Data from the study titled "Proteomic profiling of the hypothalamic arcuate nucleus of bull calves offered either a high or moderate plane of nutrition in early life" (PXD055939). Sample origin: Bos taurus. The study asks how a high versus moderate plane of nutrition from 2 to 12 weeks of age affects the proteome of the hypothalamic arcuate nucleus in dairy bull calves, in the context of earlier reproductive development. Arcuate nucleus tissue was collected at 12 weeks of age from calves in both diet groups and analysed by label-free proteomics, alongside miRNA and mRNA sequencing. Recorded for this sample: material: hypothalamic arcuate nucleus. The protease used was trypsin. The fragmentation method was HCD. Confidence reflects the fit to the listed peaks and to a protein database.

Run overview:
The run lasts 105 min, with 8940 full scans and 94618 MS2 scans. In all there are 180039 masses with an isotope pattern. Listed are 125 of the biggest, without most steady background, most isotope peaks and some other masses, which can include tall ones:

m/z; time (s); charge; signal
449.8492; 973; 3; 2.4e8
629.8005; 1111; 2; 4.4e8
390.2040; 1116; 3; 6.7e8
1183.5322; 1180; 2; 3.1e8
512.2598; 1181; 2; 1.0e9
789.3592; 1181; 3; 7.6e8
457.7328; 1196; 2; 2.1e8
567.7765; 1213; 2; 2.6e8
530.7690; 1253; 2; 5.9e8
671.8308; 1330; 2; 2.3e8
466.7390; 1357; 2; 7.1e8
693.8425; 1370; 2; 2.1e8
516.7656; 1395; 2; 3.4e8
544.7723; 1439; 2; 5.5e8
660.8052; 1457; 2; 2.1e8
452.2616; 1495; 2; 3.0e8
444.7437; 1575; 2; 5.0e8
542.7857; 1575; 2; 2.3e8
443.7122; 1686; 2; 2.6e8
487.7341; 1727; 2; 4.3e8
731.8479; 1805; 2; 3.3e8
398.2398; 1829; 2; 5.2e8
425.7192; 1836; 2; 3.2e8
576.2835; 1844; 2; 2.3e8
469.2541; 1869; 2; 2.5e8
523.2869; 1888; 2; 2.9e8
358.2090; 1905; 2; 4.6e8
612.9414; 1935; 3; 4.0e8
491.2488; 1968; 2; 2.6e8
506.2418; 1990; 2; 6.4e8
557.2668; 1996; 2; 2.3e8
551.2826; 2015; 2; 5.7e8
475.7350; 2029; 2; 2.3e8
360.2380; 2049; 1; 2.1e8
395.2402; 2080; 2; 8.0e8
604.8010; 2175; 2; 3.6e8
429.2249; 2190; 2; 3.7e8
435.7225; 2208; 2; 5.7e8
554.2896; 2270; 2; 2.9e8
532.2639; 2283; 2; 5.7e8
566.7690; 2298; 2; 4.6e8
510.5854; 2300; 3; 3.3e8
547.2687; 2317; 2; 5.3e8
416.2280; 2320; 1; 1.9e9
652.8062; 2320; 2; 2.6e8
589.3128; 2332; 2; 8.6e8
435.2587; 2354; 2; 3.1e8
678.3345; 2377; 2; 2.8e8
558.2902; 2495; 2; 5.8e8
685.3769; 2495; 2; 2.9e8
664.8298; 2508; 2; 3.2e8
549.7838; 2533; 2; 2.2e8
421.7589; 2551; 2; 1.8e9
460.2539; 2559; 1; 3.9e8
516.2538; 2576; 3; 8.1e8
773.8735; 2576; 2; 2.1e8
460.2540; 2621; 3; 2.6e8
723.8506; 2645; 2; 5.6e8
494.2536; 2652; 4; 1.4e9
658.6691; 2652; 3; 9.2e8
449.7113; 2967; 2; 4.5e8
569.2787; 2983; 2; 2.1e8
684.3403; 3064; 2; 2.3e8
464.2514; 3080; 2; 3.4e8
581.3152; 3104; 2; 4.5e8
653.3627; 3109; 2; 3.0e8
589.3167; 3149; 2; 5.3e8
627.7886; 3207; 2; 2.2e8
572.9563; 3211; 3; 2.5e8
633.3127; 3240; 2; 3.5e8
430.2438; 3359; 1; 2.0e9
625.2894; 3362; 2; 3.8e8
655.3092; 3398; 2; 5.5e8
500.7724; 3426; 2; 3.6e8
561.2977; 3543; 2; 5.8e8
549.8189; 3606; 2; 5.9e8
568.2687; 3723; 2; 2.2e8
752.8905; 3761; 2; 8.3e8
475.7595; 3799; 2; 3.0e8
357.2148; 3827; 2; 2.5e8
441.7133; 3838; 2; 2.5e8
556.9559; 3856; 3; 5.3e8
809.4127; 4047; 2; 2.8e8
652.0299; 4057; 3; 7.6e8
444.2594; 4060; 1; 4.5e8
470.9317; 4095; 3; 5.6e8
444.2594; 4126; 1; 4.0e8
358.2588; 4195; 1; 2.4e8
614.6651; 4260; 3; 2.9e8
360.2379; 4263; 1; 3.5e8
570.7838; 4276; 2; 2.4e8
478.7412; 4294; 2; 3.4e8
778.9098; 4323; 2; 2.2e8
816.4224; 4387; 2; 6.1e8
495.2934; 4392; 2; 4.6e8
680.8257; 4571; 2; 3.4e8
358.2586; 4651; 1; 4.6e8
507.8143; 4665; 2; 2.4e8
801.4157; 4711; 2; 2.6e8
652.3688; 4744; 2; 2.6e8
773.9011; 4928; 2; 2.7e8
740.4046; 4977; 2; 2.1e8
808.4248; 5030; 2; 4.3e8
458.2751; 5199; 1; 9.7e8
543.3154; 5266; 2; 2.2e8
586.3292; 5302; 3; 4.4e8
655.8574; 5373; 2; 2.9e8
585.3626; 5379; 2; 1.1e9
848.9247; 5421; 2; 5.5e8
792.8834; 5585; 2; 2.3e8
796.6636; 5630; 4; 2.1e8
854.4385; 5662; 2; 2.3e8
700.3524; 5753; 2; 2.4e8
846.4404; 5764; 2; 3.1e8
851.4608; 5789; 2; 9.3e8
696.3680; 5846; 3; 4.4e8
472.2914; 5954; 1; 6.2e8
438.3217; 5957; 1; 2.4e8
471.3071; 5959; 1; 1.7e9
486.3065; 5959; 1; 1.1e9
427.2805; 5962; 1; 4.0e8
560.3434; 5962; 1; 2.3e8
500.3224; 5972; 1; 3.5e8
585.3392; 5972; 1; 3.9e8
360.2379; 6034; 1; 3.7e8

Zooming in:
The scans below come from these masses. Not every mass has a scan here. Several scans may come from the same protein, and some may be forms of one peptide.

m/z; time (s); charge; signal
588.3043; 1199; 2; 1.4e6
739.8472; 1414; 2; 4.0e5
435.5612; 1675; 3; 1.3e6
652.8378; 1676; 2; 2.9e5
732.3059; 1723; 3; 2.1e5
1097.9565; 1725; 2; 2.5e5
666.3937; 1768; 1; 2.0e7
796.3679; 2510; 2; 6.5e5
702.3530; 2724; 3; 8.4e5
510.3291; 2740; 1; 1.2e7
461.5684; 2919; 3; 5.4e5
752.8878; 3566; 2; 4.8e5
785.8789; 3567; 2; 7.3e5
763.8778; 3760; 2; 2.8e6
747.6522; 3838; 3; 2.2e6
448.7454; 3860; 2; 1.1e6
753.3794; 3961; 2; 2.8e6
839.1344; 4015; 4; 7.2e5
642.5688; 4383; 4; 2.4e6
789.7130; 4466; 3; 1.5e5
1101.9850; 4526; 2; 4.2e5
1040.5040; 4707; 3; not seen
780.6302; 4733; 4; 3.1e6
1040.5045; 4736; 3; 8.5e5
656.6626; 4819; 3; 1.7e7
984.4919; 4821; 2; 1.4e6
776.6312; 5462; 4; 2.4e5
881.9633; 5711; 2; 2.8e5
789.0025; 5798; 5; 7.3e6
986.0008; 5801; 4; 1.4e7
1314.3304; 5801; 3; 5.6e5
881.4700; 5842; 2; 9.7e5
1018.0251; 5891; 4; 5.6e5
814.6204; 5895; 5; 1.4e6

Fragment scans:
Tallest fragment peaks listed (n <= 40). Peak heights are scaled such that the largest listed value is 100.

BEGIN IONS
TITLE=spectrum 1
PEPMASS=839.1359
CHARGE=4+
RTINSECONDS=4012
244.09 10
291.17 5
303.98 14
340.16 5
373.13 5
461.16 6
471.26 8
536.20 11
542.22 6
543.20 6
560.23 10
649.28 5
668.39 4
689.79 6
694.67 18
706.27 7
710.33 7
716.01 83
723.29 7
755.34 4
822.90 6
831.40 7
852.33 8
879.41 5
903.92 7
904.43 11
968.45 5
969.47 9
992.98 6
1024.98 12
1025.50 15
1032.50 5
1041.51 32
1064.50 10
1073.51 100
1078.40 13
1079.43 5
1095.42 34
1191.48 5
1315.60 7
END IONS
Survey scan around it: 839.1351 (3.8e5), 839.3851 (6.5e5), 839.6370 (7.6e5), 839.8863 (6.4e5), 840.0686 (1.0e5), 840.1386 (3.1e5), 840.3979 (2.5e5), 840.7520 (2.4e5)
Matched peaks: y3 +GSK = 291.17, y12 = 1315.60, y16^2+ = 903.92, y19^2+ +GGQ = 1024.98, y20^2+ +P = 1073.51, y20^3+ = 716.01, b5 = 461.16, b6 +V = 560.23, b7 +Y = 723.29, b8 +E = 852.33, b10 +NE = 1095.42, y19-64^2+ = 992.98, y20-64^2+ = 1041.51, y20-18^2+ = 1064.50, b6-18 = 542.22, b6-17 = 543.20, b7-17 = 706.27, b10-17 = 1078.40, b11-17 = 1191.48, internal-EN = 244.09, internal-PGGQ = 340.16, internal-ENE = 373.13, internal-YENE = 536.20, y16^2+ 13C = 904.43
Best hit: SGNSDVYENEIPGGQYTNLHFQAHSM(+15.99)GLGSK (0.90)

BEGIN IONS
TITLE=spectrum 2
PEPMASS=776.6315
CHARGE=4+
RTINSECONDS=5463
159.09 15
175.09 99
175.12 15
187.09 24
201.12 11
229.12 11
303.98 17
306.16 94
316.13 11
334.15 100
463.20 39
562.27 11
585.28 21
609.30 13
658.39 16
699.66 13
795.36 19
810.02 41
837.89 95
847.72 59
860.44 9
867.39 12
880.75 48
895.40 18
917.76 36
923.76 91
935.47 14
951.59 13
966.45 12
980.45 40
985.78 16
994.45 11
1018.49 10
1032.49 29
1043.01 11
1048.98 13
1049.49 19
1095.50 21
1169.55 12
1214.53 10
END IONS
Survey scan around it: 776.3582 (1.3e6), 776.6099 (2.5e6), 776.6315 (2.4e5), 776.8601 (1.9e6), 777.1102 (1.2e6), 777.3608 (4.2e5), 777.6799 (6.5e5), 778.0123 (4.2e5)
Matched peaks: no assignments
Best hit: no reliable match

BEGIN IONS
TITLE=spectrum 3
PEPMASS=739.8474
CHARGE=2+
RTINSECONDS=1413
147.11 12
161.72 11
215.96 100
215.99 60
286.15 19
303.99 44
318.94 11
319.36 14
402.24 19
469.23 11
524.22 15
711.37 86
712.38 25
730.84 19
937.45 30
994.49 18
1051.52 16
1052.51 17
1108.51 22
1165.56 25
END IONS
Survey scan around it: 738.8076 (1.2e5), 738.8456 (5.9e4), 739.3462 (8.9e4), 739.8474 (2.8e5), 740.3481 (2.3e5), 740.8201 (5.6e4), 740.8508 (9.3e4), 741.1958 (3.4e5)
Matched peaks: y1 +K = 147.11, y4 +TGP = 402.24, y7 +PPD = 711.37, y9 +PE = 937.45, y9^2+ = 469.23, y10 +G = 994.49, y11 +G = 1051.52, y12 +G = 1108.51, y13 +G = 1165.56, b9-18 = 524.22, p-18^2+ = 730.84
Best hit: GAGGAGGGGPEPPDTGPK (0.90)

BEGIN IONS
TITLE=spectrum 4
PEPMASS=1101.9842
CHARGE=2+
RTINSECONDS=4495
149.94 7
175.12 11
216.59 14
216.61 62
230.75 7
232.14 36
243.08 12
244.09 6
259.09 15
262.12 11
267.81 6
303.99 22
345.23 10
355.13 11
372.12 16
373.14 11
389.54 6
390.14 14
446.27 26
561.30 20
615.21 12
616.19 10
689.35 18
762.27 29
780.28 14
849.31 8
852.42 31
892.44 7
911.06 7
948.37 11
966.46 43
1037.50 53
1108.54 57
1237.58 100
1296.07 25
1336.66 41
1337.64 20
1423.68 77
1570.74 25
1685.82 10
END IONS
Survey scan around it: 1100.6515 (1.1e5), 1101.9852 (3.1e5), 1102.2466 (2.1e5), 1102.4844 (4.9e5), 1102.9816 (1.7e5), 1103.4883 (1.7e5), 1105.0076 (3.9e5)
Matched peaks: y1 +R = 175.12, y2 +G = 232.14, y3 +I = 345.23, y4 +T = 446.27, y5 +D = 561.30, y6 +Q = 689.35, y7 +Y = 852.42, y8 +N = 966.46, y9 +A = 1037.50, y10 +A = 1108.54, y11 +E = 1237.58, y12 +V = 1336.66, y13 +S = 1423.68, y14 +F = 1570.74, b3 +EME = 390.14, b6 +ENF = 780.28, b2-18 = 243.08, b3-18 = 372.12, b5-18 = 615.21, b5-17 = 616.19, b6-18 = 762.27, b7-18 = 849.31, b8-18 = 948.37, internal-EN = 244.09, internal-EE = 259.09, internal-NF = 262.12, internal-EEN-18 = 355.13, internal-EEN = 373.14
Best hit: EMEENFSVEAANYQDTIGR (0.99)

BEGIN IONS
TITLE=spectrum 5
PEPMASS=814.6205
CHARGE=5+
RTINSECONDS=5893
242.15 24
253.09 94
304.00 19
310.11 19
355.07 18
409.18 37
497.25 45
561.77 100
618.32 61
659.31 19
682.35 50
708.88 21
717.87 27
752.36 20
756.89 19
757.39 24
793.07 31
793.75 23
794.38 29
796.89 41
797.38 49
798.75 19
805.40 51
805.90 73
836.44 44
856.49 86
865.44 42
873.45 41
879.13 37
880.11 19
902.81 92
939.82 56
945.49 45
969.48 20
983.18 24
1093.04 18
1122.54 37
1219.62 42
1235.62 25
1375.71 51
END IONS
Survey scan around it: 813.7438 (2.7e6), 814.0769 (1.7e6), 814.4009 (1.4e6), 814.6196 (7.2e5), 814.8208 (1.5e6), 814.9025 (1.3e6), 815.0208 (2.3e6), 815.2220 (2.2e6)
Matched peaks: y8 = 856.49, y13^2+ = 708.88, y21^3+ = 798.75, y22^3+ +I = 836.44, y23^3+ +Q = 879.13, y24^3+ +A = 902.81, y25^3+ +Q = 945.49, y26^3+ +L = 983.18, b6 = 752.36, b7 +I = 865.44, b8^2+ +Q = 497.25, b9 +E = 1122.54, b9^2+ = 561.77, b10 +L = 1235.62, b10^2+ = 618.32, b11^2+ +Q = 682.35, b12^2+ +A = 717.87, y14-18^2+ = 757.39, internal-IQ = 242.15, internal-HD = 253.09
Best hit: KLHDEEIQELQAQIQEQHVQIDMDVSKPDLTAALR (0.90)

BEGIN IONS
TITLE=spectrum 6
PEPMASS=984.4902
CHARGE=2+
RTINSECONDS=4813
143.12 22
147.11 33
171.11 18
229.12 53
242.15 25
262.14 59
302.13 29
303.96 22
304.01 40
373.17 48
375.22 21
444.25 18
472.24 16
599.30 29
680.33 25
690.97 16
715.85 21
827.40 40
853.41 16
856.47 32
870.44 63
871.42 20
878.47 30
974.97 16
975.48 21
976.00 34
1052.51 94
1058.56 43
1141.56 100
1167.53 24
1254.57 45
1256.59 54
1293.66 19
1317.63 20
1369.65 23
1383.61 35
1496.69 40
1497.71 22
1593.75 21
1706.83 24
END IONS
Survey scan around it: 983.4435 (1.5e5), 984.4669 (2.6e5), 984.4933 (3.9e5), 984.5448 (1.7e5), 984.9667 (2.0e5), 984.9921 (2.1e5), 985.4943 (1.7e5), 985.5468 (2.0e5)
Matched peaks: y1 +K = 147.11, y2 +D = 262.14, y3 +I = 375.22, y7 = 870.44, y9 +DR = 1141.56, y10 +N(+0.98) = 1256.59, b2 +VE = 229.12, b5 +LQE = 599.30, b7 +LN(+0.98) = 827.40, b12^2+ = 715.85, b13 +Y = 1593.75, b14 +I = 1706.83, y7-17 = 853.41, p-18^2+ = 975.48, internal-LQ = 242.15
Best hit: VELQELN(+0.98)DRFANYIDK (0.85); or VELQELNDRFAN(+0.98)YIDK (0.10)
These differ only in where the modification sits.

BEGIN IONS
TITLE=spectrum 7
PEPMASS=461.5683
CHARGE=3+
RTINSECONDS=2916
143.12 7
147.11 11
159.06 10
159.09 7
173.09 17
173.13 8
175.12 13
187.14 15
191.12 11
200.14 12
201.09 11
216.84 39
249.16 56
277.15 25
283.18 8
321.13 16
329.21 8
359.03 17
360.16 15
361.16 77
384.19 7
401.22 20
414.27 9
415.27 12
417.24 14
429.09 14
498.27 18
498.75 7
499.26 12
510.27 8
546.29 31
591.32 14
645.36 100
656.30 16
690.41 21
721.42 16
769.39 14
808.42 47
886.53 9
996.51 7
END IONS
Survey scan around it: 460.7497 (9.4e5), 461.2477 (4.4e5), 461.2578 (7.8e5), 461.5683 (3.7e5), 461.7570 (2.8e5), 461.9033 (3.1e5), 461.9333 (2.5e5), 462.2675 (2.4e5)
Matched peaks: y1 +K = 147.11, y5 = 656.30, y6 +L = 769.39, y8 +NL = 996.51, y8^2+ = 498.75, y9-18^2+ = 546.29
Best hit: GDTINLLDQHEK (0.90)

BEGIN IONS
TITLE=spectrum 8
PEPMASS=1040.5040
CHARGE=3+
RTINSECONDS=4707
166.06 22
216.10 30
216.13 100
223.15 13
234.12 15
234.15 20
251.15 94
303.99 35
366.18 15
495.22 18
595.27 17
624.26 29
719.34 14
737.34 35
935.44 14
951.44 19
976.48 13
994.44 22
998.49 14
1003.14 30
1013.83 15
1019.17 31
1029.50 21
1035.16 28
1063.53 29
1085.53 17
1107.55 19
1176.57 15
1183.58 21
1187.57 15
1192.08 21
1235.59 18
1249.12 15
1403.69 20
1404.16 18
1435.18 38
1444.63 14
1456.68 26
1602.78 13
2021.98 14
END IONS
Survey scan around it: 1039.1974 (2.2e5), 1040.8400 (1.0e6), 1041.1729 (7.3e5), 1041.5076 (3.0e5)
Matched peaks: y2 +SK = 234.15, y5 +M(+15.99)DV = 595.27, y8 +QID = 951.44, y10 +HV = 1187.57, y18^2+ = 1063.53, y20^2+ +QE = 1192.08, y24^2+ = 1435.18, b2 +LH = 251.15, b3 +D = 366.18, b4 +E = 495.22, b5 +E = 624.26, b6 +I = 737.34, b8 +QE = 994.44, b10 +LQ = 1235.59, y20-17^2+ = 1183.58, b6-18 = 719.34, a2 = 223.15, p-64^3+ = 1019.17
Best hit: LHDEEIQELQAQIQEQHVQIDM(+15.99)DVSK (0.90)

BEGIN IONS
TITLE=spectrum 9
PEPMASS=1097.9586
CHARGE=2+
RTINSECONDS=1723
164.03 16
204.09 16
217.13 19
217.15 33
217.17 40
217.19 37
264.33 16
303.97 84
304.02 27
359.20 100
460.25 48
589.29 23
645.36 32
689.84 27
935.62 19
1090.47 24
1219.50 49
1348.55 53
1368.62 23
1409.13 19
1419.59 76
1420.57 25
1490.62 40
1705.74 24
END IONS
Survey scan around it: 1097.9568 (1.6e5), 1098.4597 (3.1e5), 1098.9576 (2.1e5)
Matched peaks: y3 +PSR = 359.20, y4 +T = 460.25, y5 +E = 589.29, y9 = 1090.47, y10 +E = 1219.50, y11 +E = 1348.55, y12 +A = 1419.59, y13 +A = 1490.62, y15 +SQ = 1705.74
Best hit: LSEC(+57.02)SQAAEEEEDQETPSR (0.99)

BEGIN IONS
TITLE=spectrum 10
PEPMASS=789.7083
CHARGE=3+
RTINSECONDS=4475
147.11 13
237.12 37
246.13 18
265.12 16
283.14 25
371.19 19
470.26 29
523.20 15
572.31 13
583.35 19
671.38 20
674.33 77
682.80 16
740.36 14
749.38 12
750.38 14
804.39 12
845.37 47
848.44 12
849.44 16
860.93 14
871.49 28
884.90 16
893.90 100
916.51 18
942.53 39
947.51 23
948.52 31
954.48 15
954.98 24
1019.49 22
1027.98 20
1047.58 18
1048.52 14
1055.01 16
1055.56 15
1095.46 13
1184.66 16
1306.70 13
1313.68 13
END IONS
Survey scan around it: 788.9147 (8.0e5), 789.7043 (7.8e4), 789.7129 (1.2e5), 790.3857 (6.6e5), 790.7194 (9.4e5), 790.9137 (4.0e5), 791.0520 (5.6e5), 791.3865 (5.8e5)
Matched peaks: y13^2+ = 740.36, y14^2+ +Q = 804.39, y15^2+ +L = 860.93, y18^2+ +EST = 1019.49, y19^2+ +A = 1055.01
Best hit: EEAESTLQSFRQDVDN(+0.98)ASLAR (0.60); or EEAESTLQSFRQ(+0.98)DVDNASLAR (0.25)
These differ only in where the modification sits.

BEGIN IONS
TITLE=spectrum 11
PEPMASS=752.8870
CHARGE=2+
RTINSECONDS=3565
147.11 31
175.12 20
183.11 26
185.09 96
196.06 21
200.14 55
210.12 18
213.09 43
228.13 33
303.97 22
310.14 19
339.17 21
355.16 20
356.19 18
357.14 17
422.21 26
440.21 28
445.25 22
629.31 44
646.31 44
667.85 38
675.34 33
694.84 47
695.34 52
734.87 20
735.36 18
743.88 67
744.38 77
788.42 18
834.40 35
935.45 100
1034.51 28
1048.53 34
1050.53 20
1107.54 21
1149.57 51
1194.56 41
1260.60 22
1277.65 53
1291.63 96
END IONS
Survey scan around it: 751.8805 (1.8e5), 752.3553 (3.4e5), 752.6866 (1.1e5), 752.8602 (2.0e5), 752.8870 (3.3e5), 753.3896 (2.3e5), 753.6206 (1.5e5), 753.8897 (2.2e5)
Matched peaks: y1 +K = 147.11, y7 = 834.40, y8 +T = 935.45, y9 +L = 1048.53, y10 +T = 1149.57, y11 +Q = 1277.65, b2 +QV = 228.13, b3 +Q = 356.19, y11-17 = 1260.60, b2-18 = 210.12, b3-17 = 339.17, b4-17 = 440.21, a2 = 200.14, p-18^2+ = 743.88, p-17^2+ = 744.38
Best hit: QVQTLTC(+57.02)EVDALK (0.99)

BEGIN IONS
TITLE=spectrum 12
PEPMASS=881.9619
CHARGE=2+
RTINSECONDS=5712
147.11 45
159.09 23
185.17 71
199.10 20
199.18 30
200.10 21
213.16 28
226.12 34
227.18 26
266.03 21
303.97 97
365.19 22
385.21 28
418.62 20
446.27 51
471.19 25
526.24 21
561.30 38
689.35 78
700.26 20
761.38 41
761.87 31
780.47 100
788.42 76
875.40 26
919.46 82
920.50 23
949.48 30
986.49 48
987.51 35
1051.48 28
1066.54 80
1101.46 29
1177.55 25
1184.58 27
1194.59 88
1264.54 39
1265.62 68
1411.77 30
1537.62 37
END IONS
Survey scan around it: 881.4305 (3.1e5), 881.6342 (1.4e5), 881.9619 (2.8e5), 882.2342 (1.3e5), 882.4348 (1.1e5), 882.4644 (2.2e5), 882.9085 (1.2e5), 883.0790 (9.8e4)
Matched peaks: y4 = 446.27, y5 +N(+0.98) = 561.30, y6 +Q = 689.35, y7 +V = 788.42, y8 +M = 919.46, y9 +F = 1066.54, y10 +Q = 1194.59, y11 +A = 1265.62, b2 +IV = 213.16, b4 +GD = 385.21, y10-17 = 1177.55, a2 = 185.17, internal-AQ = 200.10
Best hit: IVGDLAQFMVQN(+0.98)GLTR (0.99)

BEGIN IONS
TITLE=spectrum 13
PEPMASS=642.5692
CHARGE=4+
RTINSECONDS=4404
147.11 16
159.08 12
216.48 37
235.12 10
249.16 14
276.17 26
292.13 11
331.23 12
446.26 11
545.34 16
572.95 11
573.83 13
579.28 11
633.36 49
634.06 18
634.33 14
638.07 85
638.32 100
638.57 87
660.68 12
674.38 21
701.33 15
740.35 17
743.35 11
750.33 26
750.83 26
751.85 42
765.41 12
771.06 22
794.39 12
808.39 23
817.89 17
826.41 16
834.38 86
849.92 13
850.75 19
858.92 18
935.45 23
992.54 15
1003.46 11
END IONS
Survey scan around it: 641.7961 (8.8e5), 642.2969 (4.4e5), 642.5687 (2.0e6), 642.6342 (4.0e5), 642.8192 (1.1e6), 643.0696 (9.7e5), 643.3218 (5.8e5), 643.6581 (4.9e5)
Matched peaks: y1 +K = 147.11, y3 +AL = 331.23, y4 +D = 446.26, y6 +EV = 674.38, y8 +TC(+57.02) = 935.45, y16^3+ = 660.68, b11-17^2+ = 701.33, b12-17^2+ = 751.85, b13-17^2+ = 808.39, b14-17^2+ = 858.92, b16-17^2+ = 1003.46, p-18^4+ = 638.07, p-17^4+ = 638.32, p-17^4+ 13C = 638.57
Best hit: QESNEYRRQVQTLTC(+57.02)EVDALK (0.90)

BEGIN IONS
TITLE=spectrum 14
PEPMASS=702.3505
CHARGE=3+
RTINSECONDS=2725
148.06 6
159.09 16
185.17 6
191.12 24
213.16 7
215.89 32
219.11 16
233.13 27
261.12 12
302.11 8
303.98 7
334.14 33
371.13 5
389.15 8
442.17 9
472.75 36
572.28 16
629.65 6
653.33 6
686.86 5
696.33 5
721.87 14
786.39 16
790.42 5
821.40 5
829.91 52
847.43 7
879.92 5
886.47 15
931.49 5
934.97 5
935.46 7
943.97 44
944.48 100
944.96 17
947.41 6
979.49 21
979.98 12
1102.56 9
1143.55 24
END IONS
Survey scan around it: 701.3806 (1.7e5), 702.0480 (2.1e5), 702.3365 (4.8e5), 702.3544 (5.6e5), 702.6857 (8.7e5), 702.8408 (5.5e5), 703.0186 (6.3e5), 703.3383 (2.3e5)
Matched peaks: y13^2+ = 721.87, y14^2+ +E = 786.39, y15^2+ +S = 829.91, y16^2+ +L = 886.47, y17^2+ +D = 943.97, y17^3+ = 629.65, y18^2+ +A = 979.49, y18^3+ = 653.33, b2 +FA = 219.11, b3 +D = 334.14, b18^2+ = 979.98, y15-17^2+ = 821.40, y17-18^2+ = 934.97, b17-18^2+ = 935.46, a2 = 191.12, p-18^3+ = 696.33
Best hit: FADLSEAANRN(+0.98)NDALRQAK (0.30); or FADLSEAAN(+0.98)RNNDALRQAK (0.25); or FADLSEAANRNN(+0.98)DALRQAK (0.15); or FADLSEAANRNNDALRQ(+0.98)AK (0.15)
These differ only in where the modification sits.

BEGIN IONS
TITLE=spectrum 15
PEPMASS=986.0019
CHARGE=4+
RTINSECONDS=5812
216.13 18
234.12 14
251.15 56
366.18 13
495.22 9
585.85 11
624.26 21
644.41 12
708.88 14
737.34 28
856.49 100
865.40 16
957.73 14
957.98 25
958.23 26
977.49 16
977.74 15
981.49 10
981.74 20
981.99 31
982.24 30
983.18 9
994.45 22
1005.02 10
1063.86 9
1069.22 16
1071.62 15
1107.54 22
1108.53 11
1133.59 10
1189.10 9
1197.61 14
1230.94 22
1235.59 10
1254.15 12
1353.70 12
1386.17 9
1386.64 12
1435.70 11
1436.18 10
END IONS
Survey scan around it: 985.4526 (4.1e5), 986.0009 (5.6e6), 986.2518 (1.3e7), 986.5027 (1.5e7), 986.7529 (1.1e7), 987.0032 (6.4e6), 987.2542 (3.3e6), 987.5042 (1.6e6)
Against scan 5, this peptide measures about 128.09 Da lighter. The peaks in common include scan 5's y8, y13^2+ and y26^3+. Moved by the same mass: scan 5's b6 to 624.26 (b5 here), b7 to 737.34 (b6 here), b9 to 994.45 (b8 here), b10 to 1107.54 (b9 here).
Matched peaks: y6 = 644.41, y8 +PD = 856.49, y10 +SK = 1071.62, y11^2+ +V = 585.85, y13^2+ +MD = 708.88, y18^2+ = 1005.02, y20^2+ +EQ = 1133.59, y21^2+ +Q = 1197.61, y22^2+ +I = 1254.15, y24^2+ +AQ = 1353.70, y26^3+ +LQ = 983.18, y32^3+ = 1230.94, y33^4+ +H = 957.73, b2 +LH = 251.15, b3 +D = 366.18, b4 +E = 495.22, b5 +E = 624.26, b6 +I = 737.34, b7 +Q = 865.40, b8 +E = 994.45, b9 +L = 1107.54, b10 +Q = 1235.59, y21-17^2+ = 1189.10, p-18^4+ = 981.49, p-17^4+ = 981.74, internal-SK = 216.13, y33^4+ 13C = 957.98, y33^4+ 13C2 = 958.23, p-17^4+ 13C = 981.99, p-17^4+ 13C2 = 982.24
Best hit: LHDEEIQELQAQIQEQHVQIDMDVSKPDLTAALR (0.99)

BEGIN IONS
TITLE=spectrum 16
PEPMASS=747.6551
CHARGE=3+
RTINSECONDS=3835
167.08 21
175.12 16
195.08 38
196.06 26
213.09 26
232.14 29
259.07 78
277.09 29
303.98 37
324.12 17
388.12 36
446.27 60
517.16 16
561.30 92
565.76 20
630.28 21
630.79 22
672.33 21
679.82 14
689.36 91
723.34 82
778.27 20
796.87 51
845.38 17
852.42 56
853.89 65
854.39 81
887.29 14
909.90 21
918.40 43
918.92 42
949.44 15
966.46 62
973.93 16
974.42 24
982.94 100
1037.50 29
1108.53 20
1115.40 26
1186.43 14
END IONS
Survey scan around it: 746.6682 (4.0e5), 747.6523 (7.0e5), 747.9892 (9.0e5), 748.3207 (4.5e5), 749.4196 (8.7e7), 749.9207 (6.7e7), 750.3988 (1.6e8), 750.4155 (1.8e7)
Compared with scan 4, this peptide measures about 37.99 Da heavier. Recurring here: that scan's y2, y4, y5, y6, y7, y8, y9 and y10.
Matched peaks: y1 +R = 175.12, y2 +G = 232.14, y4 +TI = 446.27, y5 +D = 561.30, y6 +Q = 689.36, y7 +Y = 852.42, y8 +N = 966.46, y9 +A = 1037.50, y10 +A = 1108.53, y11^2+ +E(+21.98) = 630.28, y12^2+ +V = 679.82, y13^2+ +S = 723.34, y14^2+ +F = 796.87, y15^2+ +N = 853.89, y16^2+ +E = 918.40, y17^2+ +E = 982.94, b2 +EM(+15.99) = 277.09, y6-17 = 672.33, y8-17 = 949.44, y15-17^2+ = 845.38, y16-17^2+ = 909.90, y17-18^2+ = 973.93, y17-17^2+ = 974.42, b2-64 = 213.09, b2-18 = 259.07, b3-18 = 388.12, b4-18 = 517.16, b6-18 = 778.27, b9-18 = 1115.40, b10-18 = 1186.43, y11^2+ 13C = 630.79, y15^2+ 13C = 854.39
Best hit: EM(+15.99)EENFSVEAANYQDTIGR + a sodium ion in place of a proton (+21.982 Da) (site open) (0.90)

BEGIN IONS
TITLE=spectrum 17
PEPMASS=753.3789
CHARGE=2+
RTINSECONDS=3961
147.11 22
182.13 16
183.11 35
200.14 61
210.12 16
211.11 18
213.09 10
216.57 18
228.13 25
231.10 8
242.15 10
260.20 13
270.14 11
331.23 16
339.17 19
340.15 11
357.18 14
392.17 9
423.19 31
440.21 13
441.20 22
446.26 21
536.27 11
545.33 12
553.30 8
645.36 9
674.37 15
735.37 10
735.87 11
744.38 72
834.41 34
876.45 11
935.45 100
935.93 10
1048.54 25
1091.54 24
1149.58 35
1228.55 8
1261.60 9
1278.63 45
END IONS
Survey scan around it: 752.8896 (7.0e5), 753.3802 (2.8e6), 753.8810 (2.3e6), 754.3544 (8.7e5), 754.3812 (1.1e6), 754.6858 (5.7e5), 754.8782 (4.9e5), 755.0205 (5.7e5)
Relative to scan 11, this peptide measures about 0.98 Da heavier. The peaks in common include that scan's b2, y1, y7, y8, y9 and y10. Moved by the same mass: scan 11's b3 to 357.18, y11 to 1278.63.
Matched peaks: y1 +K = 147.11, y2 +L = 260.20, y3 +A = 331.23, y4 +D = 446.26, y5 +V = 545.33, y6 +E = 674.37, y7 +C(+57.02) = 834.41, y8 +T = 935.45, y9 +L = 1048.54, y10 +T = 1149.58, y11 +Q(+0.98) = 1278.63, b2 +QV = 228.13, b3 +Q(+0.98) = 357.18, y11-17 = 1261.60, b2-18 = 210.12, b2-17 = 211.11, b3-18 = 339.17, b3-17 = 340.15, b4-18 = 440.21, b4-17 = 441.20, b5-18 = 553.30, b11-18 = 1228.55, a2 = 200.14, p-18^2+ = 744.38, internal-Q(+0.98)T-18 = 213.09, internal-Q(+0.98)T = 231.10
Best hit: QVQ(+0.98)TLTC(+57.02)EVDALK (0.99)

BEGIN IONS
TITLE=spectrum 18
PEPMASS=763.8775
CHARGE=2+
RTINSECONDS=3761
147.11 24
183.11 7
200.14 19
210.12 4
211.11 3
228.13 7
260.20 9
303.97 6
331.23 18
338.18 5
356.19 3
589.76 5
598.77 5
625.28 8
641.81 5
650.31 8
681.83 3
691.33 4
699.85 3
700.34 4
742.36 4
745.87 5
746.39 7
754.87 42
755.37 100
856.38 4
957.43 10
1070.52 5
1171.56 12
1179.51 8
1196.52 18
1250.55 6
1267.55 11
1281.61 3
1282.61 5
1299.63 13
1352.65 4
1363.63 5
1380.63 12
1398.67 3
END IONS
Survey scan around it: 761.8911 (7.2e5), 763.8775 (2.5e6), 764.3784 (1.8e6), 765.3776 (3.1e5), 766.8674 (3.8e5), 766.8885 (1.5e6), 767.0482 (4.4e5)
Against scan 11, this peptide measures about 21.98 Da heavier. Shared peaks include that scan's b2, b3 and y1. Moved by the same mass: scan 11's y7 to 856.38, y8 to 957.43, y9 to 1070.52, y10 to 1171.56, y11 to 1299.63.
Matched peaks: y1 +K = 147.11, y2 +L = 260.20, y3 +A = 331.23, y7 = 856.38, y8 +T = 957.43, y9 +L = 1070.52, y10 +T = 1171.56, y11 +Q = 1299.63, y11^2+ = 650.31, y12 +V = 1398.67, y12^2+ = 699.85, b2 +QV = 228.13, b3 +Q = 356.19, b10 = 1196.52, b11 +A = 1267.55, b12 +L = 1380.63, y11-18 = 1281.61, y12-17^2+ = 691.33, b2-18 = 210.12, b2-17 = 211.11, b3-18 = 338.18, b10-17 = 1179.51, b11-17 = 1250.55, b12-17 = 1363.63, a2 = 200.14, a12 = 1352.65, p-18^2+ = 754.87, p-17^2+ = 755.37, y12^2+ 13C = 700.34
Best hit: QVQTLTC(+57.02)EVDALK and a sodium ion in place of a proton (+21.982 Da), position not fixed by the fragments (0.90)

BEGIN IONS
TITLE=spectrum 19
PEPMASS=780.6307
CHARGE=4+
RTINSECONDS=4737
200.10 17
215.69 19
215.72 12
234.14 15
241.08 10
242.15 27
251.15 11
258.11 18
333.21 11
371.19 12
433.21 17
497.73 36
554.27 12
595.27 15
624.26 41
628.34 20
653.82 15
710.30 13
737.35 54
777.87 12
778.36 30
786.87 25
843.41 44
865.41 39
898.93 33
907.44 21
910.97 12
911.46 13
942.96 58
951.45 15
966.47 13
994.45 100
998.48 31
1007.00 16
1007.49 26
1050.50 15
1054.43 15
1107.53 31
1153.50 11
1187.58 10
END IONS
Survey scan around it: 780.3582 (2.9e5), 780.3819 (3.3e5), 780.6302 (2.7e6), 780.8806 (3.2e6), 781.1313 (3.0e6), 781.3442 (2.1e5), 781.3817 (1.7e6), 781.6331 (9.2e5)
Same neutral mass as scan 8, in a different charge state. Shared peaks include that scan's b2, b5, b6, b8, y2, y5, y8 and y10.
Matched peaks: y2 +SK = 234.14, y3 +V = 333.21, y5 +M(+15.99)D = 595.27, y6 +D = 710.30, y8 +QI = 951.45, y10 +HV = 1187.58, y13^2+ +QEQ = 786.87, y14^2+ +I = 843.41, y15^2+ +Q = 907.44, y16^2+ +A = 942.96, y17^2+ +Q = 1007.00, b2 +LH = 251.15, b5 +DEE = 624.26, b6 +I = 737.35, b7 +Q = 865.41, b7^2+ = 433.21, b8 +E = 994.45, b8^2+ = 497.73, b9 +L = 1107.53, b9^2+ = 554.27, b11^2+ +QA = 653.82, y13-18^2+ = 777.87, y13-17^2+ = 778.36, y15-17^2+ = 898.93, y17-17^2+ = 998.48, internal-QA = 200.10, internal-IQ = 242.15, internal-QE = 258.11, internal-EIQ = 371.19, y17^2+ 13C = 1007.49
Best hit: LHDEEIQELQAQIQEQHVQIDM(+15.99)DVSK (0.99)

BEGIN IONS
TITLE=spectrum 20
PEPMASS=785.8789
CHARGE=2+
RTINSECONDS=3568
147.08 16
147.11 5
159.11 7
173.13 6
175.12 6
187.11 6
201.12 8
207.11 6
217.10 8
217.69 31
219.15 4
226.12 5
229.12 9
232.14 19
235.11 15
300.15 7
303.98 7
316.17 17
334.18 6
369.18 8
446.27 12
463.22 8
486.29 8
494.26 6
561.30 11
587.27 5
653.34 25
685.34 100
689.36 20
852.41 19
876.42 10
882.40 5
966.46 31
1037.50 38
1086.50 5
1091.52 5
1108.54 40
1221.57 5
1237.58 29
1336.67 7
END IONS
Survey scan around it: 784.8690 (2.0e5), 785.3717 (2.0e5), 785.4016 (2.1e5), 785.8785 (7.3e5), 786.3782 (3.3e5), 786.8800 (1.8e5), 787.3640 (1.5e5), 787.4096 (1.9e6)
Relative to scan 4, this peptide measures about 632.21 Da lighter. The peaks in common include that scan's y4, y5, y6, y7, y8, y9, y10 and y11.
Matched peaks: y1 +R = 175.12, y2 +G = 232.14, y4 +TI = 446.27, y5 +D = 561.30, y6 +Q = 689.36, y7 +Y = 852.41, y8 +N = 966.46, y9 +A = 1037.50, y10 +A = 1108.54, y11 +E = 1237.58, b2 +FS = 235.11, b3 +V = 334.18, b4 +E = 463.22, b8 = 882.40, y10-17 = 1091.52, b2-18 = 217.10, b3-18 = 316.17, a2 = 207.11, internal-SV-28 = 159.11, internal-SV = 187.11, internal-VE-28 = 201.12, internal-VE = 229.12, internal-VEA = 300.15
Best hit: FSVEAANYQDTIGR (0.99)

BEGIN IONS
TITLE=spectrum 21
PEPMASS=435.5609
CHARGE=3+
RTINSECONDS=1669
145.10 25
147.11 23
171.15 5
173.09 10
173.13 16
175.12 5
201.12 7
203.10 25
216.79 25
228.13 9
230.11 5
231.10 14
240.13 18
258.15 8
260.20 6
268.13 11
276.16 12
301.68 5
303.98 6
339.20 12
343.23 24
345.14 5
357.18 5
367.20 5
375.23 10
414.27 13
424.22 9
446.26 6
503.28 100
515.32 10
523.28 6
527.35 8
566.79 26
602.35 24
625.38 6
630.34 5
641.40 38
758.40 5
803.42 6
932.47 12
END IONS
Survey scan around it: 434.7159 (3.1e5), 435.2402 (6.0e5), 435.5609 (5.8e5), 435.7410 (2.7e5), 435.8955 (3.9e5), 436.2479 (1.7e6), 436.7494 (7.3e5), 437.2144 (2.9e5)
Matched peaks: y1 +K = 147.11, y2 +I = 260.20, y6 = 803.42, y7 +E = 932.47, y8^2+ +L = 523.28, y9^2+ +S = 566.79, b2 +TA = 173.09, a2 = 145.10
Best hit: TASLEEEREIK (0.99)

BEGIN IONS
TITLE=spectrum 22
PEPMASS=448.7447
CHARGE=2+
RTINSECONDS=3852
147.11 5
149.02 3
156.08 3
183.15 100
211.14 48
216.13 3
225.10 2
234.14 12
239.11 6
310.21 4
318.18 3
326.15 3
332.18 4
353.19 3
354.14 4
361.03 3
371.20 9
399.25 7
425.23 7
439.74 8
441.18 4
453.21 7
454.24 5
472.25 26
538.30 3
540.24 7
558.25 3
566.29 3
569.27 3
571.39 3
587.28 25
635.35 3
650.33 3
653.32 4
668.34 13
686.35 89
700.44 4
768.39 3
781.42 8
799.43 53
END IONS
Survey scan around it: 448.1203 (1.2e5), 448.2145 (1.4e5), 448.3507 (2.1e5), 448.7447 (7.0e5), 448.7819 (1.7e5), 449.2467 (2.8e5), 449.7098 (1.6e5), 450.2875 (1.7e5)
Matched peaks: y1 +K = 147.11, y2 +S = 234.14, y3 +H = 371.20, y4 +T = 472.25, y5 +D = 587.28, y6 +V = 686.35, y7 +L = 799.43, b2 +PL = 211.14, b3 +V = 310.21, b6^2+ +DTH = 332.18, y2-18 = 216.13, y3-18 = 353.19, y4-18 = 454.24, y5-18 = 569.27, y6-18 = 668.34, y7-18 = 781.42, a2 = 183.15, p-18^2+ = 439.74, internal-HS = 225.10, internal-TH = 239.11, internal-THS = 326.15, internal-DTH = 354.14, internal-DTHS = 441.18, internal-VDTH = 453.21
Best hit: PLVDTHSK (0.99)

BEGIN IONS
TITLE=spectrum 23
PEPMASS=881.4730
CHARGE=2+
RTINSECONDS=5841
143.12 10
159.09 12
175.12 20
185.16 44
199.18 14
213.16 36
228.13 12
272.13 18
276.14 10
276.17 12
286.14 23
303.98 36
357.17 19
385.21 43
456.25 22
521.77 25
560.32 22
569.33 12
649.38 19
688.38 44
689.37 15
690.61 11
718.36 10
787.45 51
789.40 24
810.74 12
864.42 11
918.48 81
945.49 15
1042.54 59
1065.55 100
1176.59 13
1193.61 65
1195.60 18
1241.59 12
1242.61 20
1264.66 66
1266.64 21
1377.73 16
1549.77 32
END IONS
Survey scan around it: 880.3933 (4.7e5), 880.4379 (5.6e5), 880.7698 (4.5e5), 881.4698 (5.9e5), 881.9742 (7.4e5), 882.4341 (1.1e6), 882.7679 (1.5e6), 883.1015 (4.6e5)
Compared with scan 12, the neutral mass is about 0.98 Da lighter. The peaks in common include scan 12's b2 and b4. Moved by the same mass: that scan's y5 to 560.32, y6 to 688.38, y7 to 787.45, y8 to 918.48, y9 to 1065.55.
Matched peaks: y1 +R = 175.12, y2 +T = 276.17, y5 +NGL = 560.32, y6 +Q = 688.38, y7 +V = 787.45, y8 +M = 918.48, y9 +F = 1065.55, y10 +Q = 1193.61, y11 +A = 1264.66, y12 +L = 1377.73, y12^2+ = 689.37, y14 +GD = 1549.77, b2 +IV = 213.16, b4 +GD = 385.21, b6 +LA = 569.33, y10-17 = 1176.59, a2 = 185.16, internal-VQ = 228.13, internal-VGD = 272.13, internal-QF = 276.14, internal-GDL = 286.14, internal-GDLA = 357.17
Best hit: IVGDLAQFMVQNGLTR (0.99)
Another precursor seems to contribute: ATPTFNYQLYFQEPGVAEAELEK [z=3] - y6 = 718.36, y7 = 789.40, y9 = 945.49, y10 = 1042.54

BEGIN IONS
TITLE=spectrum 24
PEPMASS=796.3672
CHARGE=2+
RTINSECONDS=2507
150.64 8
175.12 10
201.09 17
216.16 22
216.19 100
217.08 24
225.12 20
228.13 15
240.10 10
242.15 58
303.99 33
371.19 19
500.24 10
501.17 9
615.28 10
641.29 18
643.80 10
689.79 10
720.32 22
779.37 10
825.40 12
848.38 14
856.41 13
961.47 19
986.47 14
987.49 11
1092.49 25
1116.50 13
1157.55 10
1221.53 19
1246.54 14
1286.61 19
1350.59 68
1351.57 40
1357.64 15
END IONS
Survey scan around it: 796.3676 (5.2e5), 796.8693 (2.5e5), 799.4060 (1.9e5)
Matched peaks: y6 = 720.32, y7 +Q = 848.38, y8 +L = 961.47, y9 +M = 1092.49, y10 +E = 1221.53, y11 +E = 1350.59, b2 +LQ = 242.15, b3 +E = 371.19, b4 +E = 500.24, b9 = 1157.55, b10 +E = 1286.61, b10^2+ = 643.80, b11 +A = 1357.64, y2-18 = 217.08, b2-17 = 225.12, internal-EA = 201.09
Best hit: LQEEMLQREEAES (0.99)

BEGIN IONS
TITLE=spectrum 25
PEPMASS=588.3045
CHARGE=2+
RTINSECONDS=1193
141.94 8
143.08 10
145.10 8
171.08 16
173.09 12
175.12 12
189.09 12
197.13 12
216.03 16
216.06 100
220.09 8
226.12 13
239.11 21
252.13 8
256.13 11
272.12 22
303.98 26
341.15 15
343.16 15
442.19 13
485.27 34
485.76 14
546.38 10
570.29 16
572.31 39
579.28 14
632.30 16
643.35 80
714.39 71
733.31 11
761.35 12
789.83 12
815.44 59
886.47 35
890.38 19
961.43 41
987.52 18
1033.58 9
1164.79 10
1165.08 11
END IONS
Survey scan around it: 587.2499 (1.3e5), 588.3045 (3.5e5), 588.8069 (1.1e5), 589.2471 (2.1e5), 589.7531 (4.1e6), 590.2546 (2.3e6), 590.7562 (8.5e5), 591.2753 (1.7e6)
Matched peaks: y1 +R = 175.12, y5 = 572.31, y6 +A = 643.35, y7 +A = 714.39, y8 +T = 815.44, y9 +A = 886.47, y10 +T = 987.52, b2 +TS = 189.09, b2-18 = 171.08, b3-18 = 272.12, b4-18 = 343.16, internal-AA = 143.08, internal-TA-28 = 145.10, internal-TA = 173.09, internal-ASP = 256.13
Best hit: TSTATAASPNVR (0.99)

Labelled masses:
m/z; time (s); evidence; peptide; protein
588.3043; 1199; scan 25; TSTATAASPNVR; PC
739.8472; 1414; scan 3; GAGGAGGGGPEPPDTGPK; GRM5
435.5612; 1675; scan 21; TASLEEEREIK; ACIN1
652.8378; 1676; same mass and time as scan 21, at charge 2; TASLEEEREIK; ACIN1
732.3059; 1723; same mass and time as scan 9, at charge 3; LSEC(+57.02)SQAAEEEEDQETPSR; ACIN1
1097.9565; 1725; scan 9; LSEC(+57.02)SQAAEEEEDQETPSR; ACIN1
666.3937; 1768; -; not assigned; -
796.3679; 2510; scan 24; LQEEMLQREEAES; VIM
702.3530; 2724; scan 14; FADLSEAANRN(+0.98)NDALRQAK (site uncertain); VIM
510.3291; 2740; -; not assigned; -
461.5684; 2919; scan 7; GDTINLLDQHEK; GOLM1
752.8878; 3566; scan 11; QVQTLTC(+57.02)EVDALK; VIM
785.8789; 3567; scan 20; FSVEAANYQDTIGR; VIM
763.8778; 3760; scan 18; QVQTLTC(+57.02)EVDALK with a sodium ion in place of a proton (+21.982 Da) (unlocalised); VIM
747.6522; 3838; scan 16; EM(+15.99)EENFSVEAANYQDTIGR with a sodium ion in place of a proton (+21.982 Da); the site is not settled; VIM
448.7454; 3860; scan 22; PLVDTHSK; VIM
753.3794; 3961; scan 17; QVQ(+0.98)TLTC(+57.02)EVDALK; VIM
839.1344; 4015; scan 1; SGNSDVYENEIPGGQYTNLHFQAHSM(+15.99)GLGSK; PC
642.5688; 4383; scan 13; QESNEYRRQVQTLTC(+57.02)EVDALK; VIM
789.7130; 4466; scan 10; EEAESTLQSFRQDVDN(+0.98)ASLAR (site uncertain); VIM
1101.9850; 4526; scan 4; EMEENFSVEAANYQDTIGR; VIM
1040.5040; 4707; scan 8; LHDEEIQELQAQIQEQHVQIDM(+15.99)DVSK; VIM
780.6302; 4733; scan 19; LHDEEIQELQAQIQEQHVQIDM(+15.99)DVSK; VIM
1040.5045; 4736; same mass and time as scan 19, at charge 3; LHDEEIQELQAQIQEQHVQIDM(+15.99)DVSK; VIM
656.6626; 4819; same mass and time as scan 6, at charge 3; VELQELN(+0.98)DRFANYIDK (site uncertain); VIM
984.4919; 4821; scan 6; VELQELN(+0.98)DRFANYIDK (site uncertain); VIM
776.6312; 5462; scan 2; not assigned; -
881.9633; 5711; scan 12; IVGDLAQFMVQN(+0.98)GLTR; PC
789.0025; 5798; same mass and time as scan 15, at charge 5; LHDEEIQELQAQIQEQHVQIDMDVSKPDLTAALR; VIM
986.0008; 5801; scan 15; LHDEEIQELQAQIQEQHVQIDMDVSKPDLTAALR; VIM
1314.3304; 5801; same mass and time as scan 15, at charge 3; LHDEEIQELQAQIQEQHVQIDMDVSKPDLTAALR; VIM
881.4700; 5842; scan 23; IVGDLAQFMVQNGLTR; PC
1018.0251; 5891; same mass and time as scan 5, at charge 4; KLHDEEIQELQAQIQEQHVQIDMDVSKPDLTAALR; VIM
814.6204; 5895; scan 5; KLHDEEIQELQAQIQEQHVQIDMDVSKPDLTAALR; VIM

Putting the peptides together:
- Scans 1, 12, 23 and 25: 3 peptides of Pyruvate carboxylase, mitochondrial (PC, Q29RK2). These scans cover residues 19-30, 856-886 and 913-928 of its 1178 residues.
- Scans 4, 5, 6, 8, 10, 11, 13, 14, 15, 16, 17, 18, 19, 20, 22 and 24: 12 peptides of Vimentin (VIM, P48616). These scans cover residues 105-120, 189-217, 236-270, 295-334, 346-364 and 432-439 of its 466 residues.
- Scans 9 and 21: 2 peptides of Apoptotic chromatin condensation inducer 1 (ACIN1, A0ABI0NNR2). These scans cover residues 239-257 and 364-374 of its 1334 residues.